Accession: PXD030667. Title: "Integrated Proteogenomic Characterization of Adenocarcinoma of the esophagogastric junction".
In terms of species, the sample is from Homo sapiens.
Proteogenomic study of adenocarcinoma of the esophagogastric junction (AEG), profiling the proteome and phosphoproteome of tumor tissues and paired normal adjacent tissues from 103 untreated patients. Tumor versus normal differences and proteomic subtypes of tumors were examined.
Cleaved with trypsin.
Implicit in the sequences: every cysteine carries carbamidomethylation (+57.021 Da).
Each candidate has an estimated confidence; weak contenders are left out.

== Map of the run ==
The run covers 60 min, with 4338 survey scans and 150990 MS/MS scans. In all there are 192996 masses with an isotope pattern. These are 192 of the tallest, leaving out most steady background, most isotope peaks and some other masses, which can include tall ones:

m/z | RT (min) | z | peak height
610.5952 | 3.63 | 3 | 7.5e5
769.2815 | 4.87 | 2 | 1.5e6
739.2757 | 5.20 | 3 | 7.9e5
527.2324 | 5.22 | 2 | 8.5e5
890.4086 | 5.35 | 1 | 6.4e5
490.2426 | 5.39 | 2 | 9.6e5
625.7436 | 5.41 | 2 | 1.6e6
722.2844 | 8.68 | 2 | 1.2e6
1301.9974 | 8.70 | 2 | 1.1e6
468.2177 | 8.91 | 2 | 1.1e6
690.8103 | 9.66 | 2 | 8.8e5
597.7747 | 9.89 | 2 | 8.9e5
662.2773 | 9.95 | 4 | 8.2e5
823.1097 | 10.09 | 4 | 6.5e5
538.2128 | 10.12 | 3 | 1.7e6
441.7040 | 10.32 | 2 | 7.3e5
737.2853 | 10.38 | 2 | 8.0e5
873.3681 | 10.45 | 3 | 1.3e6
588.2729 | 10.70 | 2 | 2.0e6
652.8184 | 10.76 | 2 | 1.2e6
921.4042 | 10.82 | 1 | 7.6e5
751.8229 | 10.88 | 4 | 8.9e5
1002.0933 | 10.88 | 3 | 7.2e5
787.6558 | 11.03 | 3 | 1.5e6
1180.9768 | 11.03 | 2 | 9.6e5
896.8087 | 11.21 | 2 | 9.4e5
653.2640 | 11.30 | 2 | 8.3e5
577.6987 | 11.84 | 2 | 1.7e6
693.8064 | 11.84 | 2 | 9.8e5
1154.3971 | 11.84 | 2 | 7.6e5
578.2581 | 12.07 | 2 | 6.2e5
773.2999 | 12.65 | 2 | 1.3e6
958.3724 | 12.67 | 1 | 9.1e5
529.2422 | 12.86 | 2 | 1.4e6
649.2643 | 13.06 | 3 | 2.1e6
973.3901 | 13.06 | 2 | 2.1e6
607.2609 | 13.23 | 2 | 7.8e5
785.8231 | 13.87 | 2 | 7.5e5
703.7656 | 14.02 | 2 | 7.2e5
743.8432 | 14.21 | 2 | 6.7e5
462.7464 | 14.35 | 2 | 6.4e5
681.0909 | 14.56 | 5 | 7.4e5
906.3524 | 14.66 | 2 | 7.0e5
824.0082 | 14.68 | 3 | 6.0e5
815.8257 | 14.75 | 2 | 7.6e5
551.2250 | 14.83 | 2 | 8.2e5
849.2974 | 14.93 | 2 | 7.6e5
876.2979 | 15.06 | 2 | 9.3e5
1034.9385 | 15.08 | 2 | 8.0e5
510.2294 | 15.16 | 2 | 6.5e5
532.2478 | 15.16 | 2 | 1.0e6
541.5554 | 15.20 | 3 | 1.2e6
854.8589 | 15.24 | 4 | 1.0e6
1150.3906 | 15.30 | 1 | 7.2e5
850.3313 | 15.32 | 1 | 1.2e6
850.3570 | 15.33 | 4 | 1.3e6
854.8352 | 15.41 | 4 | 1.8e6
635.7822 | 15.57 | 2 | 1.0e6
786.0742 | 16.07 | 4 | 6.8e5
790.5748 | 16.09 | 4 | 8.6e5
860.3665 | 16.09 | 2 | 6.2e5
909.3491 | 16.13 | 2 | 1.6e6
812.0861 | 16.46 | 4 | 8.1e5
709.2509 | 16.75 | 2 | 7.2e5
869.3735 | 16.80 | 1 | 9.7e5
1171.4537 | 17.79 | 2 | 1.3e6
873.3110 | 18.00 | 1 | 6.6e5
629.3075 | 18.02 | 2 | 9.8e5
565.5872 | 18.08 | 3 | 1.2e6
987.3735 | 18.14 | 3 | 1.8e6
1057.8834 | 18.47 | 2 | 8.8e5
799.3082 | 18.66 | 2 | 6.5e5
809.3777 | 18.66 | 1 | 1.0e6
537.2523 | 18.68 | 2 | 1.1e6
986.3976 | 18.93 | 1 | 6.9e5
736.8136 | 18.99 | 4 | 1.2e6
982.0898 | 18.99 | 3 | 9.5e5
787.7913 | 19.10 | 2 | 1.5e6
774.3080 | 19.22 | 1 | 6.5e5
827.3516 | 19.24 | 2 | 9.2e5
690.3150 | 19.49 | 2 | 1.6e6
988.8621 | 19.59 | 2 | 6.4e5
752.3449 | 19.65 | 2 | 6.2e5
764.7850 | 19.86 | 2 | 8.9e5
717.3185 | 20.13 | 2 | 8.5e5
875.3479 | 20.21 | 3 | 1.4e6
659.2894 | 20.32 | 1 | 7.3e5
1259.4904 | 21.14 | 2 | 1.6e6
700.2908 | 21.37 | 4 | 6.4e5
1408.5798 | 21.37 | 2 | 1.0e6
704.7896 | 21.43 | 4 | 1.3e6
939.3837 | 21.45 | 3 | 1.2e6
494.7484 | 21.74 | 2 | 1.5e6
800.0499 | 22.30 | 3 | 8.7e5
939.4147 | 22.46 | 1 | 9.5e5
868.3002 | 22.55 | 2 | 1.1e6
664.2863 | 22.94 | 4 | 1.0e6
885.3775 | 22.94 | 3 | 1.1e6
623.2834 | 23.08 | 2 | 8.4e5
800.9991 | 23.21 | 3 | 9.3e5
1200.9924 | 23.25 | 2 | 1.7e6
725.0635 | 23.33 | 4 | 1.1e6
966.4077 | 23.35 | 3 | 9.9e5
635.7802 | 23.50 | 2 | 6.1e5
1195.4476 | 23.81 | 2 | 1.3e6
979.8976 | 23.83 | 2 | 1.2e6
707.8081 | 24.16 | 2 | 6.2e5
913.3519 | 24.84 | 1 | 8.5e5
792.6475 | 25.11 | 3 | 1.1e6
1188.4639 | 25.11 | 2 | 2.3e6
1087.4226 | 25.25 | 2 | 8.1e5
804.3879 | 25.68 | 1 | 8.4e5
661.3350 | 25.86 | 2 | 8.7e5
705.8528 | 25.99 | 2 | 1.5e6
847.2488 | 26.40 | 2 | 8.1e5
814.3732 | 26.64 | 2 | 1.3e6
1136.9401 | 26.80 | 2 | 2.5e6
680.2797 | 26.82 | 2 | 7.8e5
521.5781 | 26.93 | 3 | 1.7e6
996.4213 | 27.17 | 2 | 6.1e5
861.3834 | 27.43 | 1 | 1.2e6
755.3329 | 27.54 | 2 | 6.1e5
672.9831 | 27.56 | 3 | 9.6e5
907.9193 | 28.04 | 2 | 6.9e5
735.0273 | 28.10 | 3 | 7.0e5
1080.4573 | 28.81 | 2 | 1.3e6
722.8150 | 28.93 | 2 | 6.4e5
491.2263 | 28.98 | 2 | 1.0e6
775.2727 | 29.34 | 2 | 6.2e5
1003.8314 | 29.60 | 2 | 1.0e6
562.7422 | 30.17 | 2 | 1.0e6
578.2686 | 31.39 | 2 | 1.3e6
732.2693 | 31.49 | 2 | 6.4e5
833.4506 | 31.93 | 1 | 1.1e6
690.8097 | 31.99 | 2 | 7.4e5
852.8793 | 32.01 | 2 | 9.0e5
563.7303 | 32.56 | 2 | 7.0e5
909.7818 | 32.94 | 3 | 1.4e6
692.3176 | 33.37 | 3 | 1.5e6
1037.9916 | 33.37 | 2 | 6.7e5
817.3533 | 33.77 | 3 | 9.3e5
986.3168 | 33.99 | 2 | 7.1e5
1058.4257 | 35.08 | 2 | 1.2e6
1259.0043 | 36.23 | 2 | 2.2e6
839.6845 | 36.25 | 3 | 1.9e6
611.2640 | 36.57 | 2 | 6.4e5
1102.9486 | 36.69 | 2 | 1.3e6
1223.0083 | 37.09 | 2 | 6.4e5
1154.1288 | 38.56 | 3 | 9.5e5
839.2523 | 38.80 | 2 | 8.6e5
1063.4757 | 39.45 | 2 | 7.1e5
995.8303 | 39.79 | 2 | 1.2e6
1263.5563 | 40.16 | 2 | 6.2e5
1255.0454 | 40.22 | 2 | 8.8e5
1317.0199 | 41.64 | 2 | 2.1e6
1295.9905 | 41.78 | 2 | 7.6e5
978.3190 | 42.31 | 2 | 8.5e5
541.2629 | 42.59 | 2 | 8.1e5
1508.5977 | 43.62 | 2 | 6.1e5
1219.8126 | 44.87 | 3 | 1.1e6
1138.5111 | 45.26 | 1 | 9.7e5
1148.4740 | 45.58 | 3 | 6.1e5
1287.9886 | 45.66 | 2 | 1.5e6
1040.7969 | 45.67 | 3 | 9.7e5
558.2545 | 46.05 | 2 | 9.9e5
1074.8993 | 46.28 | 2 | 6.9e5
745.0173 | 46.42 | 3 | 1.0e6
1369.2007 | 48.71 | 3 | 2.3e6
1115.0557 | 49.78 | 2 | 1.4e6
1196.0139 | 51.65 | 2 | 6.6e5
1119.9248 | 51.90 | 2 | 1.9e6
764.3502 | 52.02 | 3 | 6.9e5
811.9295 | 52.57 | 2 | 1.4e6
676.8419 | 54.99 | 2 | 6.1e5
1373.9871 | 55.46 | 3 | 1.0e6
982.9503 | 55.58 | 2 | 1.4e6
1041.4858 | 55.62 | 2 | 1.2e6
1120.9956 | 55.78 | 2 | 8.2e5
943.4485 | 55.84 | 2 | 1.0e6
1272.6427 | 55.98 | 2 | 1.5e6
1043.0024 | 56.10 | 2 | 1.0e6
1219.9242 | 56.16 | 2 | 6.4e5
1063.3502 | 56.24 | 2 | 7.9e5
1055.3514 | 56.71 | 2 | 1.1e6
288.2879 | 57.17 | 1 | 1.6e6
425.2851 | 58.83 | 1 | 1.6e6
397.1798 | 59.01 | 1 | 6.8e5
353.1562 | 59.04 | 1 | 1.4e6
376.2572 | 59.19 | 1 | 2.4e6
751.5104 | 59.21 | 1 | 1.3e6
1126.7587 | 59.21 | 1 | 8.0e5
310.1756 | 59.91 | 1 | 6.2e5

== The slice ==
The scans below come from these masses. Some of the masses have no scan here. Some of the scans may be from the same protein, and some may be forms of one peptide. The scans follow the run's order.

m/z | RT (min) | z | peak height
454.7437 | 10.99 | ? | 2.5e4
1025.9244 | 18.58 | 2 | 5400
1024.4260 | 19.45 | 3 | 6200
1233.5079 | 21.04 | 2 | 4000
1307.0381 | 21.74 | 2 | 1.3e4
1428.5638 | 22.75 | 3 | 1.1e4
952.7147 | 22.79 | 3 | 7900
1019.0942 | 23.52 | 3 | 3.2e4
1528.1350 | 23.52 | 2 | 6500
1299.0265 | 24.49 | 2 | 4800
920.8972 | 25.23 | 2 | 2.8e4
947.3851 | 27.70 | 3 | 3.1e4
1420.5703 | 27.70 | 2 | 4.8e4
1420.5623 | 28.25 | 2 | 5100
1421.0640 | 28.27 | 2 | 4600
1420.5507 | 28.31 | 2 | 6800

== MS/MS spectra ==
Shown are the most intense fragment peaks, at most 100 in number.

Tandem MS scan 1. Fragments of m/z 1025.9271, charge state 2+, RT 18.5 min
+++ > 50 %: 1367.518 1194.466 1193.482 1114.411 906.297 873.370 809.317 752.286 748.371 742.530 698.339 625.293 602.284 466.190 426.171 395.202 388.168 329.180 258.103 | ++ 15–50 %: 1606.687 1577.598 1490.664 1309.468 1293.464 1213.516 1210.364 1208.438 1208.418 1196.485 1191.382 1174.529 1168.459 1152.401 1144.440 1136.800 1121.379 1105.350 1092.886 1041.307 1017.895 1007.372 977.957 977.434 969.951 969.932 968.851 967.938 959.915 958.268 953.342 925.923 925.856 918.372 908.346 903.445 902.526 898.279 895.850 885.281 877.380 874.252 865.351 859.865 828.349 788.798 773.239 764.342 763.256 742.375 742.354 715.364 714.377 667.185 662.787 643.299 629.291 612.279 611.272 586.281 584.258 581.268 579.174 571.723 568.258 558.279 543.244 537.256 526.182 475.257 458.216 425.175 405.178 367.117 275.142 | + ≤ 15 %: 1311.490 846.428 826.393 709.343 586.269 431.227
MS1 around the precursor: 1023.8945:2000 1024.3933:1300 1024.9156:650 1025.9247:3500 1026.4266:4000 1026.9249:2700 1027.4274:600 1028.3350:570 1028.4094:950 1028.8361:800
Matches: {"SIQEQGVTSNTSDSESS[Phospho]SK": 0.25, "SIQEQGVTSNTSDSESSS[Phospho]K": 0.25, "SIQEQGVTSNTSDSES[Phospho]SSK": 0.20, "SIQEQGVTSNTSDS[Phospho]ESSSK": 0.15}
Localization is not certain.
Fragment assignments, taking the likeliest candidate: y8 at 906.30; y9 at 1007.37; y10 at 1121.38; y11 at 1208.44; y12 at 1309.47; y17(2+) at 925.86; b3 at 329.18; b4 at 458.22; b5 at 586.28; b6 at 643.30; b7 at 742.38; y11-NH3 at 1191.38; y15-NH3(2+) at 788.80; b5-H2O at 568.26; b6-H2O at 625.29; b8-NH3 at 826.39; a5 at 558.28; a7 at 714.38

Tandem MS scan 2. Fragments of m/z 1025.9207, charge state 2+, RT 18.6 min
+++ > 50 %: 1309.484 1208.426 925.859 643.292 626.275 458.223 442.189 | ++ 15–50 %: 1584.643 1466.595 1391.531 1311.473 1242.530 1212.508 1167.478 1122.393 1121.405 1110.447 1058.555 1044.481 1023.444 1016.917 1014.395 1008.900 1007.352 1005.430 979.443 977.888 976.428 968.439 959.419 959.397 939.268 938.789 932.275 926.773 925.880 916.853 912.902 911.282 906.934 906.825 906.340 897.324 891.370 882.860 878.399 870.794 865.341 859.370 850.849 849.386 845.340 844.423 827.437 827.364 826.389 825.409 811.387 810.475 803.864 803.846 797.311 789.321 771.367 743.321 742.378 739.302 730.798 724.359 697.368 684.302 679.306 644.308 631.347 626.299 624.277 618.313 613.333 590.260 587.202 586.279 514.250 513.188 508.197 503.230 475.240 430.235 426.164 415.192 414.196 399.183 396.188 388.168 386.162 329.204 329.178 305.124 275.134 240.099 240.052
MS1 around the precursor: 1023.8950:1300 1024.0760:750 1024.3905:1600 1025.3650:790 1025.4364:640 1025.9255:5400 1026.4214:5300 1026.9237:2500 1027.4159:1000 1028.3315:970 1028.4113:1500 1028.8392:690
Matches: {"SIQEQGVTSNTS[Phospho]DSESSSK": 0.75, "SIQEQGVTSNT[Phospho]SDSESSSK": 0.15}
Localization is not certain.
Fragment assignments, taking the likeliest candidate: y6 at 624.28; y7 at 739.30; y9 at 1007.35; y10 at 1121.41; y11 at 1208.43; y12 at 1309.48; y15(2+) at 797.31; y17(2+) at 925.86; b3 at 329.18; b4 at 458.22; b5 at 586.28; b6 at 643.29; b7 at 742.38; b10 at 1044.48; y11-H3PO4 at 1110.45; y13-NH3 at 1391.53; y14-H3PO4(2+) at 684.30; y17-H2O(2+) at 916.85; b6-NH3 at 626.28; b7-H2O at 724.36; b8-H2O at 825.41; b8-NH3 at 826.39; p-H2O(2+) at 1016.92; internal QEQ at 386.16; internal EQGV at 414.20

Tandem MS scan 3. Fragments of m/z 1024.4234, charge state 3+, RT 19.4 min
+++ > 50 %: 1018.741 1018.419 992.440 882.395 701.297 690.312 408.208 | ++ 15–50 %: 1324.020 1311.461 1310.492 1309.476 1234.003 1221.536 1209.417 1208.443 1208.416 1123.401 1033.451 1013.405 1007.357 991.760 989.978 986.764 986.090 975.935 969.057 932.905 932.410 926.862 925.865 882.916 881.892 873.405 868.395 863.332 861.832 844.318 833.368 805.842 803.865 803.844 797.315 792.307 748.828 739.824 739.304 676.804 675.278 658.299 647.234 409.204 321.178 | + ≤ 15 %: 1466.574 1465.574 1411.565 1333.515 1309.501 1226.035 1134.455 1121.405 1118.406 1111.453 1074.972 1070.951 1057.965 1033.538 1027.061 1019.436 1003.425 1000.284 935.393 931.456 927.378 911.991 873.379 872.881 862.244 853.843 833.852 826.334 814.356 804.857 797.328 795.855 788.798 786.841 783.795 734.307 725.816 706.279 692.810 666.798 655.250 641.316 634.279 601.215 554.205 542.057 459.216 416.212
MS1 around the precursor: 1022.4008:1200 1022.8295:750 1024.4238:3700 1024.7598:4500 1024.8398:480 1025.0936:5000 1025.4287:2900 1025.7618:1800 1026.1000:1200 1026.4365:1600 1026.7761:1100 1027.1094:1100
Matches: {"SKENM[Oxidation]AQESSIQEQGVTSNT[Phospho]SDSESSSK": 0.50, "SKENM[Oxidation]AQESSIQEQGVTSNTS[Phospho]DSESSSK": 0.20, "SKENM[Oxidation]AQESSIQEQGVTS[Phospho]NTSDSESSSK": 0.15}
Localization is not certain.
Fragment assignments, taking the likeliest candidate: y3 at 321.18; y4 at 408.21; y7 at 739.30; y8 at 826.33; y9 at 1007.36; y10 at 1121.41; y11 at 1208.44; y12 at 1309.48; y12(2+) at 655.25; y14 at 1465.57; y15(2+) at 797.32; y16(2+) at 861.83; y17(2+) at 925.87; b4 at 459.22; b11 at 1221.54; b13(2+) at 739.82; b14(2+) at 803.84; b16(2+) at 881.89; b17(2+) at 932.41; b18(2+) at 975.94; y15-NH3(2+) at 788.80; b9-H2O at 1003.43; b12-NH3(2+) at 666.80; b16-H2O(2+) at 872.88; b16-NH3(2+) at 873.38; b24-NH3(2+) at 1324.02; p-H3PO4(3+) at 991.76; p-H2O(3+) at 1018.42; p-NH3(3+) at 1018.74; internal SSIQ at 416.21; b16(2+) isotope at 882.40; b17(2+) isotope at 932.91; y14 isotope at 1466.57

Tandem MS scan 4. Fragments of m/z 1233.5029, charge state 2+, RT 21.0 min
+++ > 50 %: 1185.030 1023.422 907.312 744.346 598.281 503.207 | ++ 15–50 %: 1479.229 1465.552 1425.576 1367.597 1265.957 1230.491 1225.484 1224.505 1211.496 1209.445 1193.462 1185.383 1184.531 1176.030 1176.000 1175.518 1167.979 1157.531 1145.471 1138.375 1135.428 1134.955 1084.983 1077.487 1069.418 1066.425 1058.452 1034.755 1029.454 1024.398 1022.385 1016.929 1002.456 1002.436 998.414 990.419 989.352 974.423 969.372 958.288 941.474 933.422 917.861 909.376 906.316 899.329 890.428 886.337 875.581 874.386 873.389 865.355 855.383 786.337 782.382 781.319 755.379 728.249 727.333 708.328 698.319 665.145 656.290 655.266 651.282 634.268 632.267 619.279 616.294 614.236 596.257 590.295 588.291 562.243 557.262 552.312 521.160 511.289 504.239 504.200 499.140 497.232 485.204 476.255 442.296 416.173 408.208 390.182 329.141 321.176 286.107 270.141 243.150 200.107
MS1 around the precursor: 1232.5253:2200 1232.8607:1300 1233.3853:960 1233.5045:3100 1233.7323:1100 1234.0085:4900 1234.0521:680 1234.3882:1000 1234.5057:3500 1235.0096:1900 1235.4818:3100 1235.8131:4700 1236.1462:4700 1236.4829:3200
Matches: {"AQESSIQEQGVTSNTSDS[Phospho]ESSSK": 0.65, "AQESSIQEQGVTSNTS[Phospho]DSESSSK": 0.25}
Localization is not certain.
Fragment assignments, taking the likeliest candidate: y3 at 321.18; y4 at 408.21; y8 at 906.32; y14 at 1465.55; y20(2+) at 1069.42; b3 at 329.14; b4 at 416.17; b5 at 503.21; b6 at 616.29; b7 at 744.35; b8 at 873.39; b10 at 1058.45; b11 at 1157.53; y9-H3PO4 at 909.38; y9-H2O at 989.35; y10-H3PO4 at 1023.42; y12-H3PO4 at 1211.50; y14-H3PO4 at 1367.60; y18-H3PO4(2+) at 933.42; y19-H2O(2+) at 1016.93; y21-H3PO4(2+) at 1084.98; b5-H2O at 485.20; b6-H2O at 598.28; b7-NH3 at 727.33; b8-H2O at 855.38; a6 at 588.29; p-H3PO4(2+) at 1184.53; p-H2O(2+) at 1224.51; p-H3PO4(2+) isotope at 1185.03

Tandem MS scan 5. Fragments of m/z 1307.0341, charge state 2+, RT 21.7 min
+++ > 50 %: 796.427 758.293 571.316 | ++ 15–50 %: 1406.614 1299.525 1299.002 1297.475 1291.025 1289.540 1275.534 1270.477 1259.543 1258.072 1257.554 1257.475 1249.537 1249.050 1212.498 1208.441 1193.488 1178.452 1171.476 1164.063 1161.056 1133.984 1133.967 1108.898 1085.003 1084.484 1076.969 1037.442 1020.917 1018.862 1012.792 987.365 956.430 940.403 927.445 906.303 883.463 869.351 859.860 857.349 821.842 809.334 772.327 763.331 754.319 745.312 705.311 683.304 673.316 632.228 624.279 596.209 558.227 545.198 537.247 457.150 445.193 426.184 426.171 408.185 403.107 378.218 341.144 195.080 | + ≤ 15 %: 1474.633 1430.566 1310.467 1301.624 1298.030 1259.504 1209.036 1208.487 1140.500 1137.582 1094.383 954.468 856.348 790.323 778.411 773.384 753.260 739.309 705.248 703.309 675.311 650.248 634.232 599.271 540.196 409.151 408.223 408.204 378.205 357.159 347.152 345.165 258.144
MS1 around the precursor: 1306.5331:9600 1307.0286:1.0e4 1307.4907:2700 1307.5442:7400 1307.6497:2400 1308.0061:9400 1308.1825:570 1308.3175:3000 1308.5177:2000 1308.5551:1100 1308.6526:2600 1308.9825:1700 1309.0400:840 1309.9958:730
Matches: {"M[Oxidation]AQESSIQEQGVTSNTS[Phospho]DSESSSK": 0.65, "M[Oxidation]AQESSIQEQGVTS[Phospho]NTSDSESSSK": 0.05}
Localization is not certain.
Fragment assignments, taking the likeliest candidate: y4 at 408.20; y5 at 537.25; y6 at 624.28; y7 at 739.31; y8 at 906.30; y11 at 1208.44; y21(2+) at 1133.97; b6 at 650.25; b7 at 763.33; b5-H2O at 545.20; b6-H2O at 632.23; b7-H2O at 745.31; b9-CH4SO at 956.43; b10-CH4SO at 1084.48; b14-H2O at 1474.63; p-H2O(2+) at 1298.03

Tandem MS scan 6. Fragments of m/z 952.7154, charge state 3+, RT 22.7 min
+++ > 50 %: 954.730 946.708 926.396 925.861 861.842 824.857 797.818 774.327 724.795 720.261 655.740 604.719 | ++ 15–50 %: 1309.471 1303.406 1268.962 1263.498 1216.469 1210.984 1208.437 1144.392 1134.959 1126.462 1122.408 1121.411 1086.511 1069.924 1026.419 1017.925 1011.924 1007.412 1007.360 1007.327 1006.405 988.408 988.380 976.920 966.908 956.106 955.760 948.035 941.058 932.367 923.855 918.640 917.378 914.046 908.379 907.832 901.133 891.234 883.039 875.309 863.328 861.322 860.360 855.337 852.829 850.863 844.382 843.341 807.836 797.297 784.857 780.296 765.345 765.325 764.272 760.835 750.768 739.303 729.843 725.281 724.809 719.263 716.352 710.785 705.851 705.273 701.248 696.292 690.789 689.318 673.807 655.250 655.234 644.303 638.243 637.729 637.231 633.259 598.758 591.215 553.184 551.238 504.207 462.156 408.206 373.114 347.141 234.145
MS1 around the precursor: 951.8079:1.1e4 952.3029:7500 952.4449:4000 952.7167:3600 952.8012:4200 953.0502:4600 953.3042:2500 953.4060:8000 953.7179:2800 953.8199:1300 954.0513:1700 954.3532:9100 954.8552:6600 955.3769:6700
Matches: {"ENM[Oxidation]AQESSIQEQGVTSNTS[Phospho]DSESSSK": 0.50, "ENM[Oxidation]AQESSIQEQGVTSNT[Phospho]SDSESSSK": 0.20, "ENM[Oxidation]AQESSIQEQGVTSNTSDS[Phospho]ESSSK": 0.10}
Localization is not certain.
Fragment assignments, taking the likeliest candidate: y2 at 234.15; y4 at 408.21; y7 at 739.30; y9 at 1007.36; y10 at 1121.41; y11 at 1208.44; y11(2+) at 604.72; y12 at 1309.47; y12(2+) at 655.25; y16(2+) at 861.84; y17(2+) at 925.86; b6 at 719.26; b9 at 1006.41; b11 at 1263.50; y16-H2O(2+) at 852.83; y19-H3PO4(2+) at 976.92; b3-H2O at 373.11; b6-H2O at 701.25; b8-H2O at 875.31; b9-H2O at 988.41; p-H2O(3+) at 946.71; y10 isotope at 1122.41

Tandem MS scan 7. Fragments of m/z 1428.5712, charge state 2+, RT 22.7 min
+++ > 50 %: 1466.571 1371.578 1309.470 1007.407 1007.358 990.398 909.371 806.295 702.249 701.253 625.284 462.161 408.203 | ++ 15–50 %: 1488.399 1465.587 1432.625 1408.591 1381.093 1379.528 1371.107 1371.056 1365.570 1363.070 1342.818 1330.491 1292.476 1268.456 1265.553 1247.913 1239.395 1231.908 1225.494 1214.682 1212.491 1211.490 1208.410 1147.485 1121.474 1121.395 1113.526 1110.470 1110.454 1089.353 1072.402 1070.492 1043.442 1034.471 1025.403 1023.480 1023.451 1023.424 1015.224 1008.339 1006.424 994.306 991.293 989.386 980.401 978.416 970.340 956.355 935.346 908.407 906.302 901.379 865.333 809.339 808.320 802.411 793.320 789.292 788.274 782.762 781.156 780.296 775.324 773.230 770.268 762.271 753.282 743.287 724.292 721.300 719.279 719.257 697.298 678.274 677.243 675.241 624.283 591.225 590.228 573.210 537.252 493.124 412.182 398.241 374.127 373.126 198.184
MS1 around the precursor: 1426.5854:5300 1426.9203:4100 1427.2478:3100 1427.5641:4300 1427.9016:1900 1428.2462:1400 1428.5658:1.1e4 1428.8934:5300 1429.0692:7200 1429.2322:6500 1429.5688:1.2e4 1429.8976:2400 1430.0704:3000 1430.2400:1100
Matches: {"ENM[Oxidation]AQESSIQEQGVTSNTS[Phospho]DSESSSK": 0.50, "ENM[Oxidation]AQESSIQEQGVTSNTSDS[Phospho]ESSSK": 0.45}
Localization is not certain.
Fragment assignments, taking the likeliest candidate: y4 at 408.20; y5 at 537.25; y6 at 624.28; y8 at 906.30; y9 at 1007.36; y10 at 1121.40; y11 at 1208.41; y12 at 1309.47; y14 at 1465.59; b4 at 462.16; b5 at 590.23; b6 at 719.26; b7 at 806.30; b9 at 1006.42; y7-H2O at 721.30; y8-H3PO4 at 808.32; y9-H3PO4 at 909.37; y10-H3PO4 at 1023.42; y11-H3PO4 at 1110.45; y12-H3PO4 at 1211.49; y12-NH3 at 1292.48; y14-H2O(2+) at 724.29; b6-H2O at 701.25; b6-NH3 at 702.25; b7-H2O at 788.27; b9-NH3 at 989.39; a9 at 978.42; y12-H3PO4 isotope at 1212.49

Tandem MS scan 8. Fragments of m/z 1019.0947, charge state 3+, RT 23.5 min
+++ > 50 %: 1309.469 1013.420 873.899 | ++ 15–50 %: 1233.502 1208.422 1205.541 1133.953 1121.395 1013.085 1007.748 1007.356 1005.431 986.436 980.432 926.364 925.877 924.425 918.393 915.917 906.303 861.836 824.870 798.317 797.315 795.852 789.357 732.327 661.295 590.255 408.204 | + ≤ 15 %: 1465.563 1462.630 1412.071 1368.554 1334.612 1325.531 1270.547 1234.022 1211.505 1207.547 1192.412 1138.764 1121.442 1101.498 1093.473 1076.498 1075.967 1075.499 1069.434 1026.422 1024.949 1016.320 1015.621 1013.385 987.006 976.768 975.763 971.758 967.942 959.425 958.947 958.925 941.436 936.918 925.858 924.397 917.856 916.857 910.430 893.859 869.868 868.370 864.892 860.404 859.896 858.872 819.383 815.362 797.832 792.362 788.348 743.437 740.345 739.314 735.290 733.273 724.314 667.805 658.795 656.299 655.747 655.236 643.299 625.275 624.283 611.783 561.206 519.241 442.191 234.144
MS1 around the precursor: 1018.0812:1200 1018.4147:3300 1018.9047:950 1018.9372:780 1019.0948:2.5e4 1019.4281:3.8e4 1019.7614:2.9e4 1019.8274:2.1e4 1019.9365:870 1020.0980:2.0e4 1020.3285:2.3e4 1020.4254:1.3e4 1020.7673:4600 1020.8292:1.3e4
Matches: {"SKENMAQESSIQEQGVTSNTS[Phospho]DSESSSK": 0.95}
Fragment assignments: y2 at 234.14; y4 at 408.20; y6 at 624.28; y7 at 739.31; y8 at 906.30; y9 at 1007.36; y10 at 1121.40; y10(2+) at 561.21; y11 at 1208.42; y12 at 1309.47; y12(2+) at 655.24; y14 at 1465.56; y15(2+) at 797.32; y16(2+) at 861.84; y17(2+) at 925.88; y20(2+) at 1069.43; y21(2+) at 1133.95; y23(2+) at 1233.50; b5 at 590.26; b6 at 661.30; b7 at 789.36; b8 at 918.39; b9 at 1005.43; b11 at 1205.54; b13 at 1462.63; b14(2+) at 795.85; b16(2+) at 873.90; b17(2+) at 924.43; b18(2+) at 967.94; b19(2+) at 1024.95; b20(2+) at 1075.50; y5-H2O at 519.24; y12-H3PO4 at 1211.51; y17-H2O(2+) at 916.86; y26-NH3(2+) at 1412.07; b4-NH3 at 442.19; b6-H2O at 643.30; b12-NH3(2+) at 658.80; b15-H2O(2+) at 815.36; b16-H2O(2+) at 864.89; b17-NH3(2+) at 915.92; b18-H2O(2+) at 958.95; b18-NH3(2+) at 959.43; p-H3PO4(3+) at 986.44; p-H2O(3+) at 1013.09; p-NH3(3+) at 1013.42

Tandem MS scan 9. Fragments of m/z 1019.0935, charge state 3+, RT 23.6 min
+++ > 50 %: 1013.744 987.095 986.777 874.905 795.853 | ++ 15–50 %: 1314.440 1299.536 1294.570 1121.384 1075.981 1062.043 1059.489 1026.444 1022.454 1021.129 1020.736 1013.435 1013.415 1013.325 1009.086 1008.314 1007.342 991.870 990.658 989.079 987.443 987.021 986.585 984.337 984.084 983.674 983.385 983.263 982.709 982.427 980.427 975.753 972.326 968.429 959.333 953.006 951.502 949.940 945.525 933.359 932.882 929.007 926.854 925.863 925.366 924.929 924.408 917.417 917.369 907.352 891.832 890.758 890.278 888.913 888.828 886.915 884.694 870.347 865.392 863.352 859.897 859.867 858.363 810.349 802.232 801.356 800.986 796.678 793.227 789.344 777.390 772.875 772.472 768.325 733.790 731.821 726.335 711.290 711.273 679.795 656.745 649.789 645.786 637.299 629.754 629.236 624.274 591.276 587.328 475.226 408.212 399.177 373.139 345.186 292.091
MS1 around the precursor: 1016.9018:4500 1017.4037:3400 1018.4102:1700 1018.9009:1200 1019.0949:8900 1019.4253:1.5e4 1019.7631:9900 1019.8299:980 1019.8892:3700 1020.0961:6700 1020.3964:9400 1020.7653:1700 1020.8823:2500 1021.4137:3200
Same precursor as scan 8 and at about the same time. Shared peaks include scan 8's b7, b14(2+), b17(2+), y4, y6, y9, y10 and y17(2+).
Matches: {"SKENMAQESSIQEQGVTSNTS[Phospho]DSESSSK": 0.55, "SKENMAQESSIQEQGVTSNT[Phospho]SDSESSSK": 0.25}
Localization is not certain.
Fragment assignments, taking the likeliest candidate: y4 at 408.21; y6 at 624.27; y9 at 1007.34; y10 at 1121.38; y17(2+) at 925.86; y18(2+) at 982.43; b7 at 789.34; b13(2+) at 731.82; b14(2+) at 795.85; b17(2+) at 924.41; y17-NH3(2+) at 917.37; b16-NH3(2+) at 865.39; p-NH3(3+) at 1013.42; p-NH3(3+) isotope at 1013.74

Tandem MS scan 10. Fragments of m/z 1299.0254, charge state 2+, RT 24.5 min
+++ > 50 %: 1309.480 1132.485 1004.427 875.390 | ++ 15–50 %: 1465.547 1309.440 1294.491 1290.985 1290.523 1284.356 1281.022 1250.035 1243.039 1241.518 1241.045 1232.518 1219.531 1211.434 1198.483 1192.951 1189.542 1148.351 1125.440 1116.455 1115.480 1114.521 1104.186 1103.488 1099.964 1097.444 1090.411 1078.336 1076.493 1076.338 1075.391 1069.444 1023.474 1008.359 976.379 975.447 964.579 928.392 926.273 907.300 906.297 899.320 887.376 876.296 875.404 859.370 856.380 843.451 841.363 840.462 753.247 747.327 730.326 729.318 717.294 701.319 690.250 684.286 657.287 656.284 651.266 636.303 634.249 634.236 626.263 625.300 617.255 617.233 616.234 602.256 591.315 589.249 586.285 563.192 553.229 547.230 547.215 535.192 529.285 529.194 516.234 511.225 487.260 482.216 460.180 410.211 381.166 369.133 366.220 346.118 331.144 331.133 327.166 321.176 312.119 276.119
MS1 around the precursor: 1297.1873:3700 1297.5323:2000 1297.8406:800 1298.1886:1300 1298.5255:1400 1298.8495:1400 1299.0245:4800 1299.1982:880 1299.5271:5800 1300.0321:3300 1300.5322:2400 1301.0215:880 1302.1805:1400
Matches: {"MAQESSIQEQGVTSNTSDS[Phospho]ESSSK": 0.30, "MAQESSIQEQGVTSNTSDSES[Phospho]SSK": 0.30, "MAQESSIQEQGVTSNTS[Phospho]DSESSSK": 0.05}
Localization is not certain.
Fragment assignments, taking the likeliest candidate: y3 at 321.18; y8 at 906.30; y12 at 1309.48; y14 at 1465.55; y20(2+) at 1069.44; b3 at 331.14; b4 at 460.18; b5 at 547.22; b6 at 634.25; b7 at 747.33; b8 at 875.39; b9 at 1004.43; b10 at 1132.49; y14-H3PO4(2+) at 684.29; y21-NH3(2+) at 1125.44; b6-H2O at 616.23; b6-NH3 at 617.23; b7-H2O at 729.32; b10-NH3 at 1115.48; p-H3PO4(2+) at 1250.04; p-NH3(2+) at 1290.52; y8 isotope at 907.30

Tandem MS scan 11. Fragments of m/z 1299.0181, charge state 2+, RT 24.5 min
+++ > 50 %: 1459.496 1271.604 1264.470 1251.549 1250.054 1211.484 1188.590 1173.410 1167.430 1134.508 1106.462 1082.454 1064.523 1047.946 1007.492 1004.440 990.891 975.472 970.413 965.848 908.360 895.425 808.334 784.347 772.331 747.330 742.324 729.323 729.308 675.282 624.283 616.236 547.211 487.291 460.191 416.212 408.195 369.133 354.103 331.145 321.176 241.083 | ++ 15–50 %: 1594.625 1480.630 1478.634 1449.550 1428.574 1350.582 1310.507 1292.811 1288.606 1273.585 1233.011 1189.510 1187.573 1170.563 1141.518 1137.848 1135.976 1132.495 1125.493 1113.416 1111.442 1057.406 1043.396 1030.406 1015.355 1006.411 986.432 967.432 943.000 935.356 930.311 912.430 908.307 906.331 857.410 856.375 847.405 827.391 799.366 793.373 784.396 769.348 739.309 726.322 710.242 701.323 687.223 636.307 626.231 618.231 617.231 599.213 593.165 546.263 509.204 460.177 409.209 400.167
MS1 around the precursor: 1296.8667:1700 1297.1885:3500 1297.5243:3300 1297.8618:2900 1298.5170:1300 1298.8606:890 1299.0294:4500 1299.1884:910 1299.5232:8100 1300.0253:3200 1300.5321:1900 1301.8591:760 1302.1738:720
Matches: {"MAQESSIQEQGVTSNTS[Phospho]DSESSSK": 0.55, "MAQESSIQEQGVTS[Phospho]NTSDSESSSK": 0.15, "MAQESSIQEQGVT[Phospho]SNTSDSESSSK": 0.05}
Localization is not certain.
Fragment assignments, taking the likeliest candidate: y3 at 321.18; y6 at 624.28; y7 at 739.31; b3 at 331.15; b4 at 460.19; b5 at 547.21; b7 at 747.33; b9 at 1004.44; b10 at 1132.50; b11 at 1189.51; b12 at 1288.61; y8-H3PO4 at 808.33; y12-H3PO4 at 1211.48; b6-H2O at 616.24; b6-NH3 at 617.23; b7-H2O at 729.32; b9-H2O at 986.43; p-H3PO4(2+) at 1250.05; internal SSIQ at 416.21

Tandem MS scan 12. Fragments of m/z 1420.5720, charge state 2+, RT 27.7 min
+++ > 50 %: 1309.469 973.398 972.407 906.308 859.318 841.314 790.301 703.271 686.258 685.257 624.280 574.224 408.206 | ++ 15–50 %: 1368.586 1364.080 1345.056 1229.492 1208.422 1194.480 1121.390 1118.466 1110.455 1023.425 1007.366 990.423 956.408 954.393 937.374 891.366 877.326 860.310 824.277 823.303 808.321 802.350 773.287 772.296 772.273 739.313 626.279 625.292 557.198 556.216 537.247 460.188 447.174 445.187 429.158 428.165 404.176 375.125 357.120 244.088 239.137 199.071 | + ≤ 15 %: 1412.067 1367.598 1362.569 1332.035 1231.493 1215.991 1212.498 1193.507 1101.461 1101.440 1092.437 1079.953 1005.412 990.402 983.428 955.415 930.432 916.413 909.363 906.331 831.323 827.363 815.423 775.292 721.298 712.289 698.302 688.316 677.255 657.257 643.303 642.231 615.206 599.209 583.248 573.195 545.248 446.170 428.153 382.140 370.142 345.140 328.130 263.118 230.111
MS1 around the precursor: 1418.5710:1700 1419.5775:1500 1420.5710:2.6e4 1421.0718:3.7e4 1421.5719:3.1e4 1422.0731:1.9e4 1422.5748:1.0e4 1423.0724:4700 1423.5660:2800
Against scan 8, this peptide measures about 215.13 Da lighter. Shared peaks include scan 8's y4, y6, y7, y8, y9, y10, y11 and y12. Shifted by that mass: scan 8's b5 to 375.13 (b3 here), b6 to 446.17 (b4 here), b7 to 574.22 (b5 here), b8 to 703.27 (b6 here), b9 to 790.30 (b7 here).
Matches: {"ENMAQESSIQEQGVTSNTS[Phospho]DSESSSK": 0.95}
Fragment assignments: y4 at 408.21; y5 at 537.25; y6 at 624.28; y7 at 739.31; y8 at 906.31; y9 at 1007.37; y10 at 1121.39; y11 at 1208.42; y12 at 1309.47; b2 at 244.09; b3 at 375.13; b4 at 446.17; b5 at 574.22; b6 at 703.27; b7 at 790.30; b8 at 877.33; b9 at 990.42; b10 at 1118.47; y7-H2O at 721.30; y8-H3PO4 at 808.32; y9-H3PO4 at 909.36; y10-H3PO4 at 1023.43; y11-H3PO4 at 1110.46; y14-H3PO4 at 1367.60; b3-H2O at 357.12; b4-H2O at 428.17; b5-H2O at 556.22; b5-NH3 at 557.20; b6-H2O at 685.26; b6-NH3 at 686.26; b7-H2O at 772.30; b7-NH3 at 773.29; b8-H2O at 859.32; b8-NH3 at 860.31; b9-H2O at 972.41; b9-NH3 at 973.40; b10-NH3 at 1101.46; b11-H2O at 1229.49; p-NH3(2+) at 1412.07; internal QES at 345.14; internal TSNT at 404.18; internal NMAQ at 445.19

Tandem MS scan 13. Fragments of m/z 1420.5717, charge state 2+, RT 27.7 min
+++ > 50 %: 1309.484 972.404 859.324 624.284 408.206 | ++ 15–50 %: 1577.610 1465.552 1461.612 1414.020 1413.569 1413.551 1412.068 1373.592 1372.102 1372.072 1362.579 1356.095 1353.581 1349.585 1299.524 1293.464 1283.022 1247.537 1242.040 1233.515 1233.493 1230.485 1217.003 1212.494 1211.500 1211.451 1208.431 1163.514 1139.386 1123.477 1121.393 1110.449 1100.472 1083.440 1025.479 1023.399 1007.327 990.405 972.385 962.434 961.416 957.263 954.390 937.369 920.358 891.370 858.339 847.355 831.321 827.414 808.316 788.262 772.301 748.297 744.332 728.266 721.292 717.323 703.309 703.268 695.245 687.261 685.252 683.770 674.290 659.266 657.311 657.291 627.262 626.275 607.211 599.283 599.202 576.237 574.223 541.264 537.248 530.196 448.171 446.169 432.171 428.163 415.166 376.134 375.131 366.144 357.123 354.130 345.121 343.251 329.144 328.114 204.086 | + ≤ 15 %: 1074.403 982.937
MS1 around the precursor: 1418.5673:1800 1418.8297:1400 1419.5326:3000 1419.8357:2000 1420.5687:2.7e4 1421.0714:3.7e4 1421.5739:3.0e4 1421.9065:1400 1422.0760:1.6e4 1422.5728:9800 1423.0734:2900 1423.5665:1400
The same precursor as scan 12 and at about the same time. Recurring here: scan 12's b6, b9, y4, y5, y6, y10, y11 and y12.
Matches: {"ENMAQESSIQEQGVTSNTS[Phospho]DSESSSK": 0.85, "ENMAQESSIQEQGVTSNT[Phospho]SDSESSSK": 0.10}
Localization is not certain.
Fragment assignments, taking the likeliest candidate: y4 at 408.21; y5 at 537.25; y6 at 624.28; y10 at 1121.39; y11 at 1208.43; y12 at 1309.48; y14 at 1465.55; y23(2+) at 1233.52; b3 at 375.13; b4 at 446.17; b5 at 574.22; b6 at 703.27; b9 at 990.41; b11 at 1247.54; y7-H2O at 721.29; y8-H3PO4 at 808.32; y11-H3PO4 at 1110.45; y12-H3PO4 at 1211.50; b3-H2O at 357.12; b4-H2O at 428.16; b6-H2O at 685.25; b7-H2O at 772.30; b8-H2O at 859.32; b9-H2O at 972.40; b10-H2O at 1100.47; b11-NH3 at 1230.49; p-NH3(2+) at 1412.07; internal AQE at 329.14; internal QESS at 432.17; y12-H3PO4 isotope at 1212.49

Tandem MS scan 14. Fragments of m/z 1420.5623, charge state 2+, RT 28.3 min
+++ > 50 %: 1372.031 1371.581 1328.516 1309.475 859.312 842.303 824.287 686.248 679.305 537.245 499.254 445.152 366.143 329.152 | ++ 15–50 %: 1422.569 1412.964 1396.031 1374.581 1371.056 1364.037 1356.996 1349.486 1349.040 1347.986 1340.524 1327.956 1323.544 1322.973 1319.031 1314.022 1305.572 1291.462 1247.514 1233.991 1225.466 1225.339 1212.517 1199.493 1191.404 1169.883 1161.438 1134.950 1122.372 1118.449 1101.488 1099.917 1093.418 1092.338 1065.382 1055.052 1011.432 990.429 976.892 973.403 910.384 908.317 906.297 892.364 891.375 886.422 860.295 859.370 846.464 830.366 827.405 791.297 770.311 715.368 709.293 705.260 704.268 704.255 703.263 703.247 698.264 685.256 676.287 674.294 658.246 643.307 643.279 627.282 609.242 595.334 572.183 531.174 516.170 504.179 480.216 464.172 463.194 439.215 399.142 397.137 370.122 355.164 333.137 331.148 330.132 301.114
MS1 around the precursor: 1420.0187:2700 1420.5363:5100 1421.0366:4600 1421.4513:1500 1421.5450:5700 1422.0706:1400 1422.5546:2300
Matches: {"ENMAQESSIQEQGVTSNTSDS[Phospho]ESSSK": 0.30, "ENMAQESSIQEQGVTSNTSDSES[Phospho]SSK": 0.20, "ENMAQESSIQEQGVTSNTSDSESS[Phospho]SK": 0.20, "ENMAQESSIQEQGVTSNTSDSESSS[Phospho]K": 0.15}
Localization is not certain.
Fragment assignments, taking the likeliest candidate: y5 at 537.25; y6 at 704.26; y8 at 906.30; y12 at 1309.48; b6 at 703.26; b9 at 990.43; b11 at 1247.51; y11-NH3 at 1191.40; y12-H2O at 1291.46; b6-H2O at 685.26; b6-NH3 at 686.25; b8-H2O at 859.31; b8-NH3 at 860.30; b9-NH3 at 973.40; p-H3PO4(2+) at 1371.58

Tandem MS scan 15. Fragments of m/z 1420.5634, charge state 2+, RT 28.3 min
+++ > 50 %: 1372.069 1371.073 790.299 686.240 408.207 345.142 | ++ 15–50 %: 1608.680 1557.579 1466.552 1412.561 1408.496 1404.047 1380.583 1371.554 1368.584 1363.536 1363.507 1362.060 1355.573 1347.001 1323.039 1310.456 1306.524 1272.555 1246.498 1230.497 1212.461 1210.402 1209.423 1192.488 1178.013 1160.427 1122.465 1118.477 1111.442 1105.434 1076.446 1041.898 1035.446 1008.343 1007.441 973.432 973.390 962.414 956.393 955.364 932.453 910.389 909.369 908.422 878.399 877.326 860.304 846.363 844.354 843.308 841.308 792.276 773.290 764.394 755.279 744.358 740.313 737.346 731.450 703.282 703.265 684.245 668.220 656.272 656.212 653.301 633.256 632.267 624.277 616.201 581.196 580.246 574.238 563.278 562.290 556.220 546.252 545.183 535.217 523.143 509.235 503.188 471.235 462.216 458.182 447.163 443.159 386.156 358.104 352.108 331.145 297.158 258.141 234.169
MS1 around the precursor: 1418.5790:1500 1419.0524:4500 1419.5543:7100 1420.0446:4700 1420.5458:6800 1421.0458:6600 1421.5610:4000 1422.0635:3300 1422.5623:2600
Same precursor as scan 13. Recurring here: that scan's b6, y4 and y6.
Matches: {"ENMAQESSIQEQGVTSNTS[Phospho]DSESSSK": 0.60, "ENMAQESSIQEQGVTSNT[Phospho]SDSESSSK": 0.20, "ENMAQESSIQEQGVTS[Phospho]NTSDSESSSK": 0.05}
Localization is not certain.
Fragment assignments, taking the likeliest candidate: y4 at 408.21; y6 at 624.28; b5 at 574.24; b6 at 703.27; b7 at 790.30; b8 at 877.33; b10 at 1118.48; y9-H3PO4 at 909.37; b3-NH3 at 358.10; b5-H2O at 556.22; b6-NH3 at 686.24; b7-NH3 at 773.29; b8-NH3 at 860.30; b9-NH3 at 973.39; b11-NH3 at 1230.50; p-H3PO4(2+) at 1371.55; internal GVT at 258.14

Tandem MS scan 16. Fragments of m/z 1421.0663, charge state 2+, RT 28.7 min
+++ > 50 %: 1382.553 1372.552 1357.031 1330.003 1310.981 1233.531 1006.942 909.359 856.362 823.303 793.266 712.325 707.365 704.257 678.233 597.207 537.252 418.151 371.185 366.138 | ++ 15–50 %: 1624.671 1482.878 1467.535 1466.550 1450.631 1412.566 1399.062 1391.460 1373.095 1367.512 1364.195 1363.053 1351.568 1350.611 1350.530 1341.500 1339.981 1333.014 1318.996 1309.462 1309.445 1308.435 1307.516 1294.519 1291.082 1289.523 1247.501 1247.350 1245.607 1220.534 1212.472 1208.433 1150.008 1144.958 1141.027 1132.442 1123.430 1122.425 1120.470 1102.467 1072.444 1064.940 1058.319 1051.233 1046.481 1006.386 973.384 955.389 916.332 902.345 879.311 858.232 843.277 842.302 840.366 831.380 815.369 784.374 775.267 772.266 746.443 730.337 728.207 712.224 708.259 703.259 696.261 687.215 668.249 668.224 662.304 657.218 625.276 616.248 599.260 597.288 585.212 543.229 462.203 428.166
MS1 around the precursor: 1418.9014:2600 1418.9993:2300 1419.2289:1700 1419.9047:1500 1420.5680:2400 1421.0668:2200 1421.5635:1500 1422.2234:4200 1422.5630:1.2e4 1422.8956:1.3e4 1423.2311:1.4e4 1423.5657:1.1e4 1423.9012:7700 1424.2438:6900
Matches: {"ENMAQESSIQEQGVTSNTSDS[Phospho]ESSSK with an M+1 precursor": 0.15, "ENMAQESSIQEQGVTSNTSDSES[Phospho]SSK with an M+1 precursor": 0.10, "ENMAQESSIQEQGVTSNTSDSESS[Phospho]SK with an M+1 precursor": 0.10, "ENMAQESSIQEQGVTSNTSDSESSS[Phospho]K with an M+1 precursor": 0.10}
Localization is not certain.
Fragment assignments, taking the likeliest candidate: y5 at 537.25; y6 at 704.26; y11 at 1208.43; y12 at 1309.46; y23(2+) at 1233.53; b6 at 703.26; b11 at 1247.50; y6-NH3 at 687.22; y13-NH3(2+) at 696.26; y16-H3PO4 at 1624.67; b4-H2O at 428.17; b9-NH3 at 973.38

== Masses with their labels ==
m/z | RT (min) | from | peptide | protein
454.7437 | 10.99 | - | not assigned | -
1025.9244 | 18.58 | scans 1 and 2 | SIQEQGVTSNTS[Phospho]DSESSSK (site uncertain) | DLG3 (or a close relative)
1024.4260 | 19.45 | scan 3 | SKENM[Oxidation]AQESSIQEQGVTSNT[Phospho]SDSESSSK (site uncertain) | DLG3 (or a close relative)
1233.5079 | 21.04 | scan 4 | AQESSIQEQGVTSNTSDS[Phospho]ESSSK (site uncertain) | DLG3 (or a close relative)
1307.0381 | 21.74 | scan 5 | M[Oxidation]AQESSIQEQGVTSNTS[Phospho]DSESSSK (uncertain) | DLG3 (or a close relative), if the peptide is right
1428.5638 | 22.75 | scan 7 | ENM[Oxidation]AQESSIQEQGVTSNTS[Phospho]DSESSSK (site uncertain) | DLG3 (or a close relative)
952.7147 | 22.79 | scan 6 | ENM[Oxidation]AQESSIQEQGVTSNTS[Phospho]DSESSSK (site uncertain) | DLG3 (or a close relative)
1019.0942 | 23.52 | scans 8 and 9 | SKENMAQESSIQEQGVTSNTS[Phospho]DSESSSK | DLG3 (or a close relative)
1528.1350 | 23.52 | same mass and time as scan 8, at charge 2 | SKENMAQESSIQEQGVTSNTS[Phospho]DSESSSK | DLG3 (or a close relative)
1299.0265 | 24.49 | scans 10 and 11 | MAQESSIQEQGVTSNTS[Phospho]DSESSSK (uncertain) | DLG3 (or a close relative), if the peptide is right
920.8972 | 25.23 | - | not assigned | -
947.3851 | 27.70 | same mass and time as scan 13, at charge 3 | ENMAQESSIQEQGVTSNTS[Phospho]DSESSSK (site uncertain) | DLG3 (or a close relative)
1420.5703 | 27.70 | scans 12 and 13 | ENMAQESSIQEQGVTSNTS[Phospho]DSESSSK | DLG3 (or a close relative)
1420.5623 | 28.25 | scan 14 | ENMAQESSIQEQGVTSNTSDS[Phospho]ESSSK (site uncertain) | DLG3 (or a close relative)
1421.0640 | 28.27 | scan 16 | ENMAQESSIQEQGVTSNTSDS[Phospho]ESSSK with an M+1 precursor (only a guess) | DLG3 (or a close relative), if the peptide is right
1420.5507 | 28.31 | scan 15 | ENMAQESSIQEQGVTSNTS[Phospho]DSESSSK (site uncertain) | DLG3 (or a close relative)

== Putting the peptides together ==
- Scans 1, 2, 3, 4, 6, 7, 8, 9, 12, 13, 14 and 15: 4 peptides of Isoform 2 of Disks large homolog 3 (DLG3, Q92796-2). These scans cover residues 275-302 of its 512 residues. Each could also come from a close relative. Scans 5, 10, 11 and 16 may belong here too.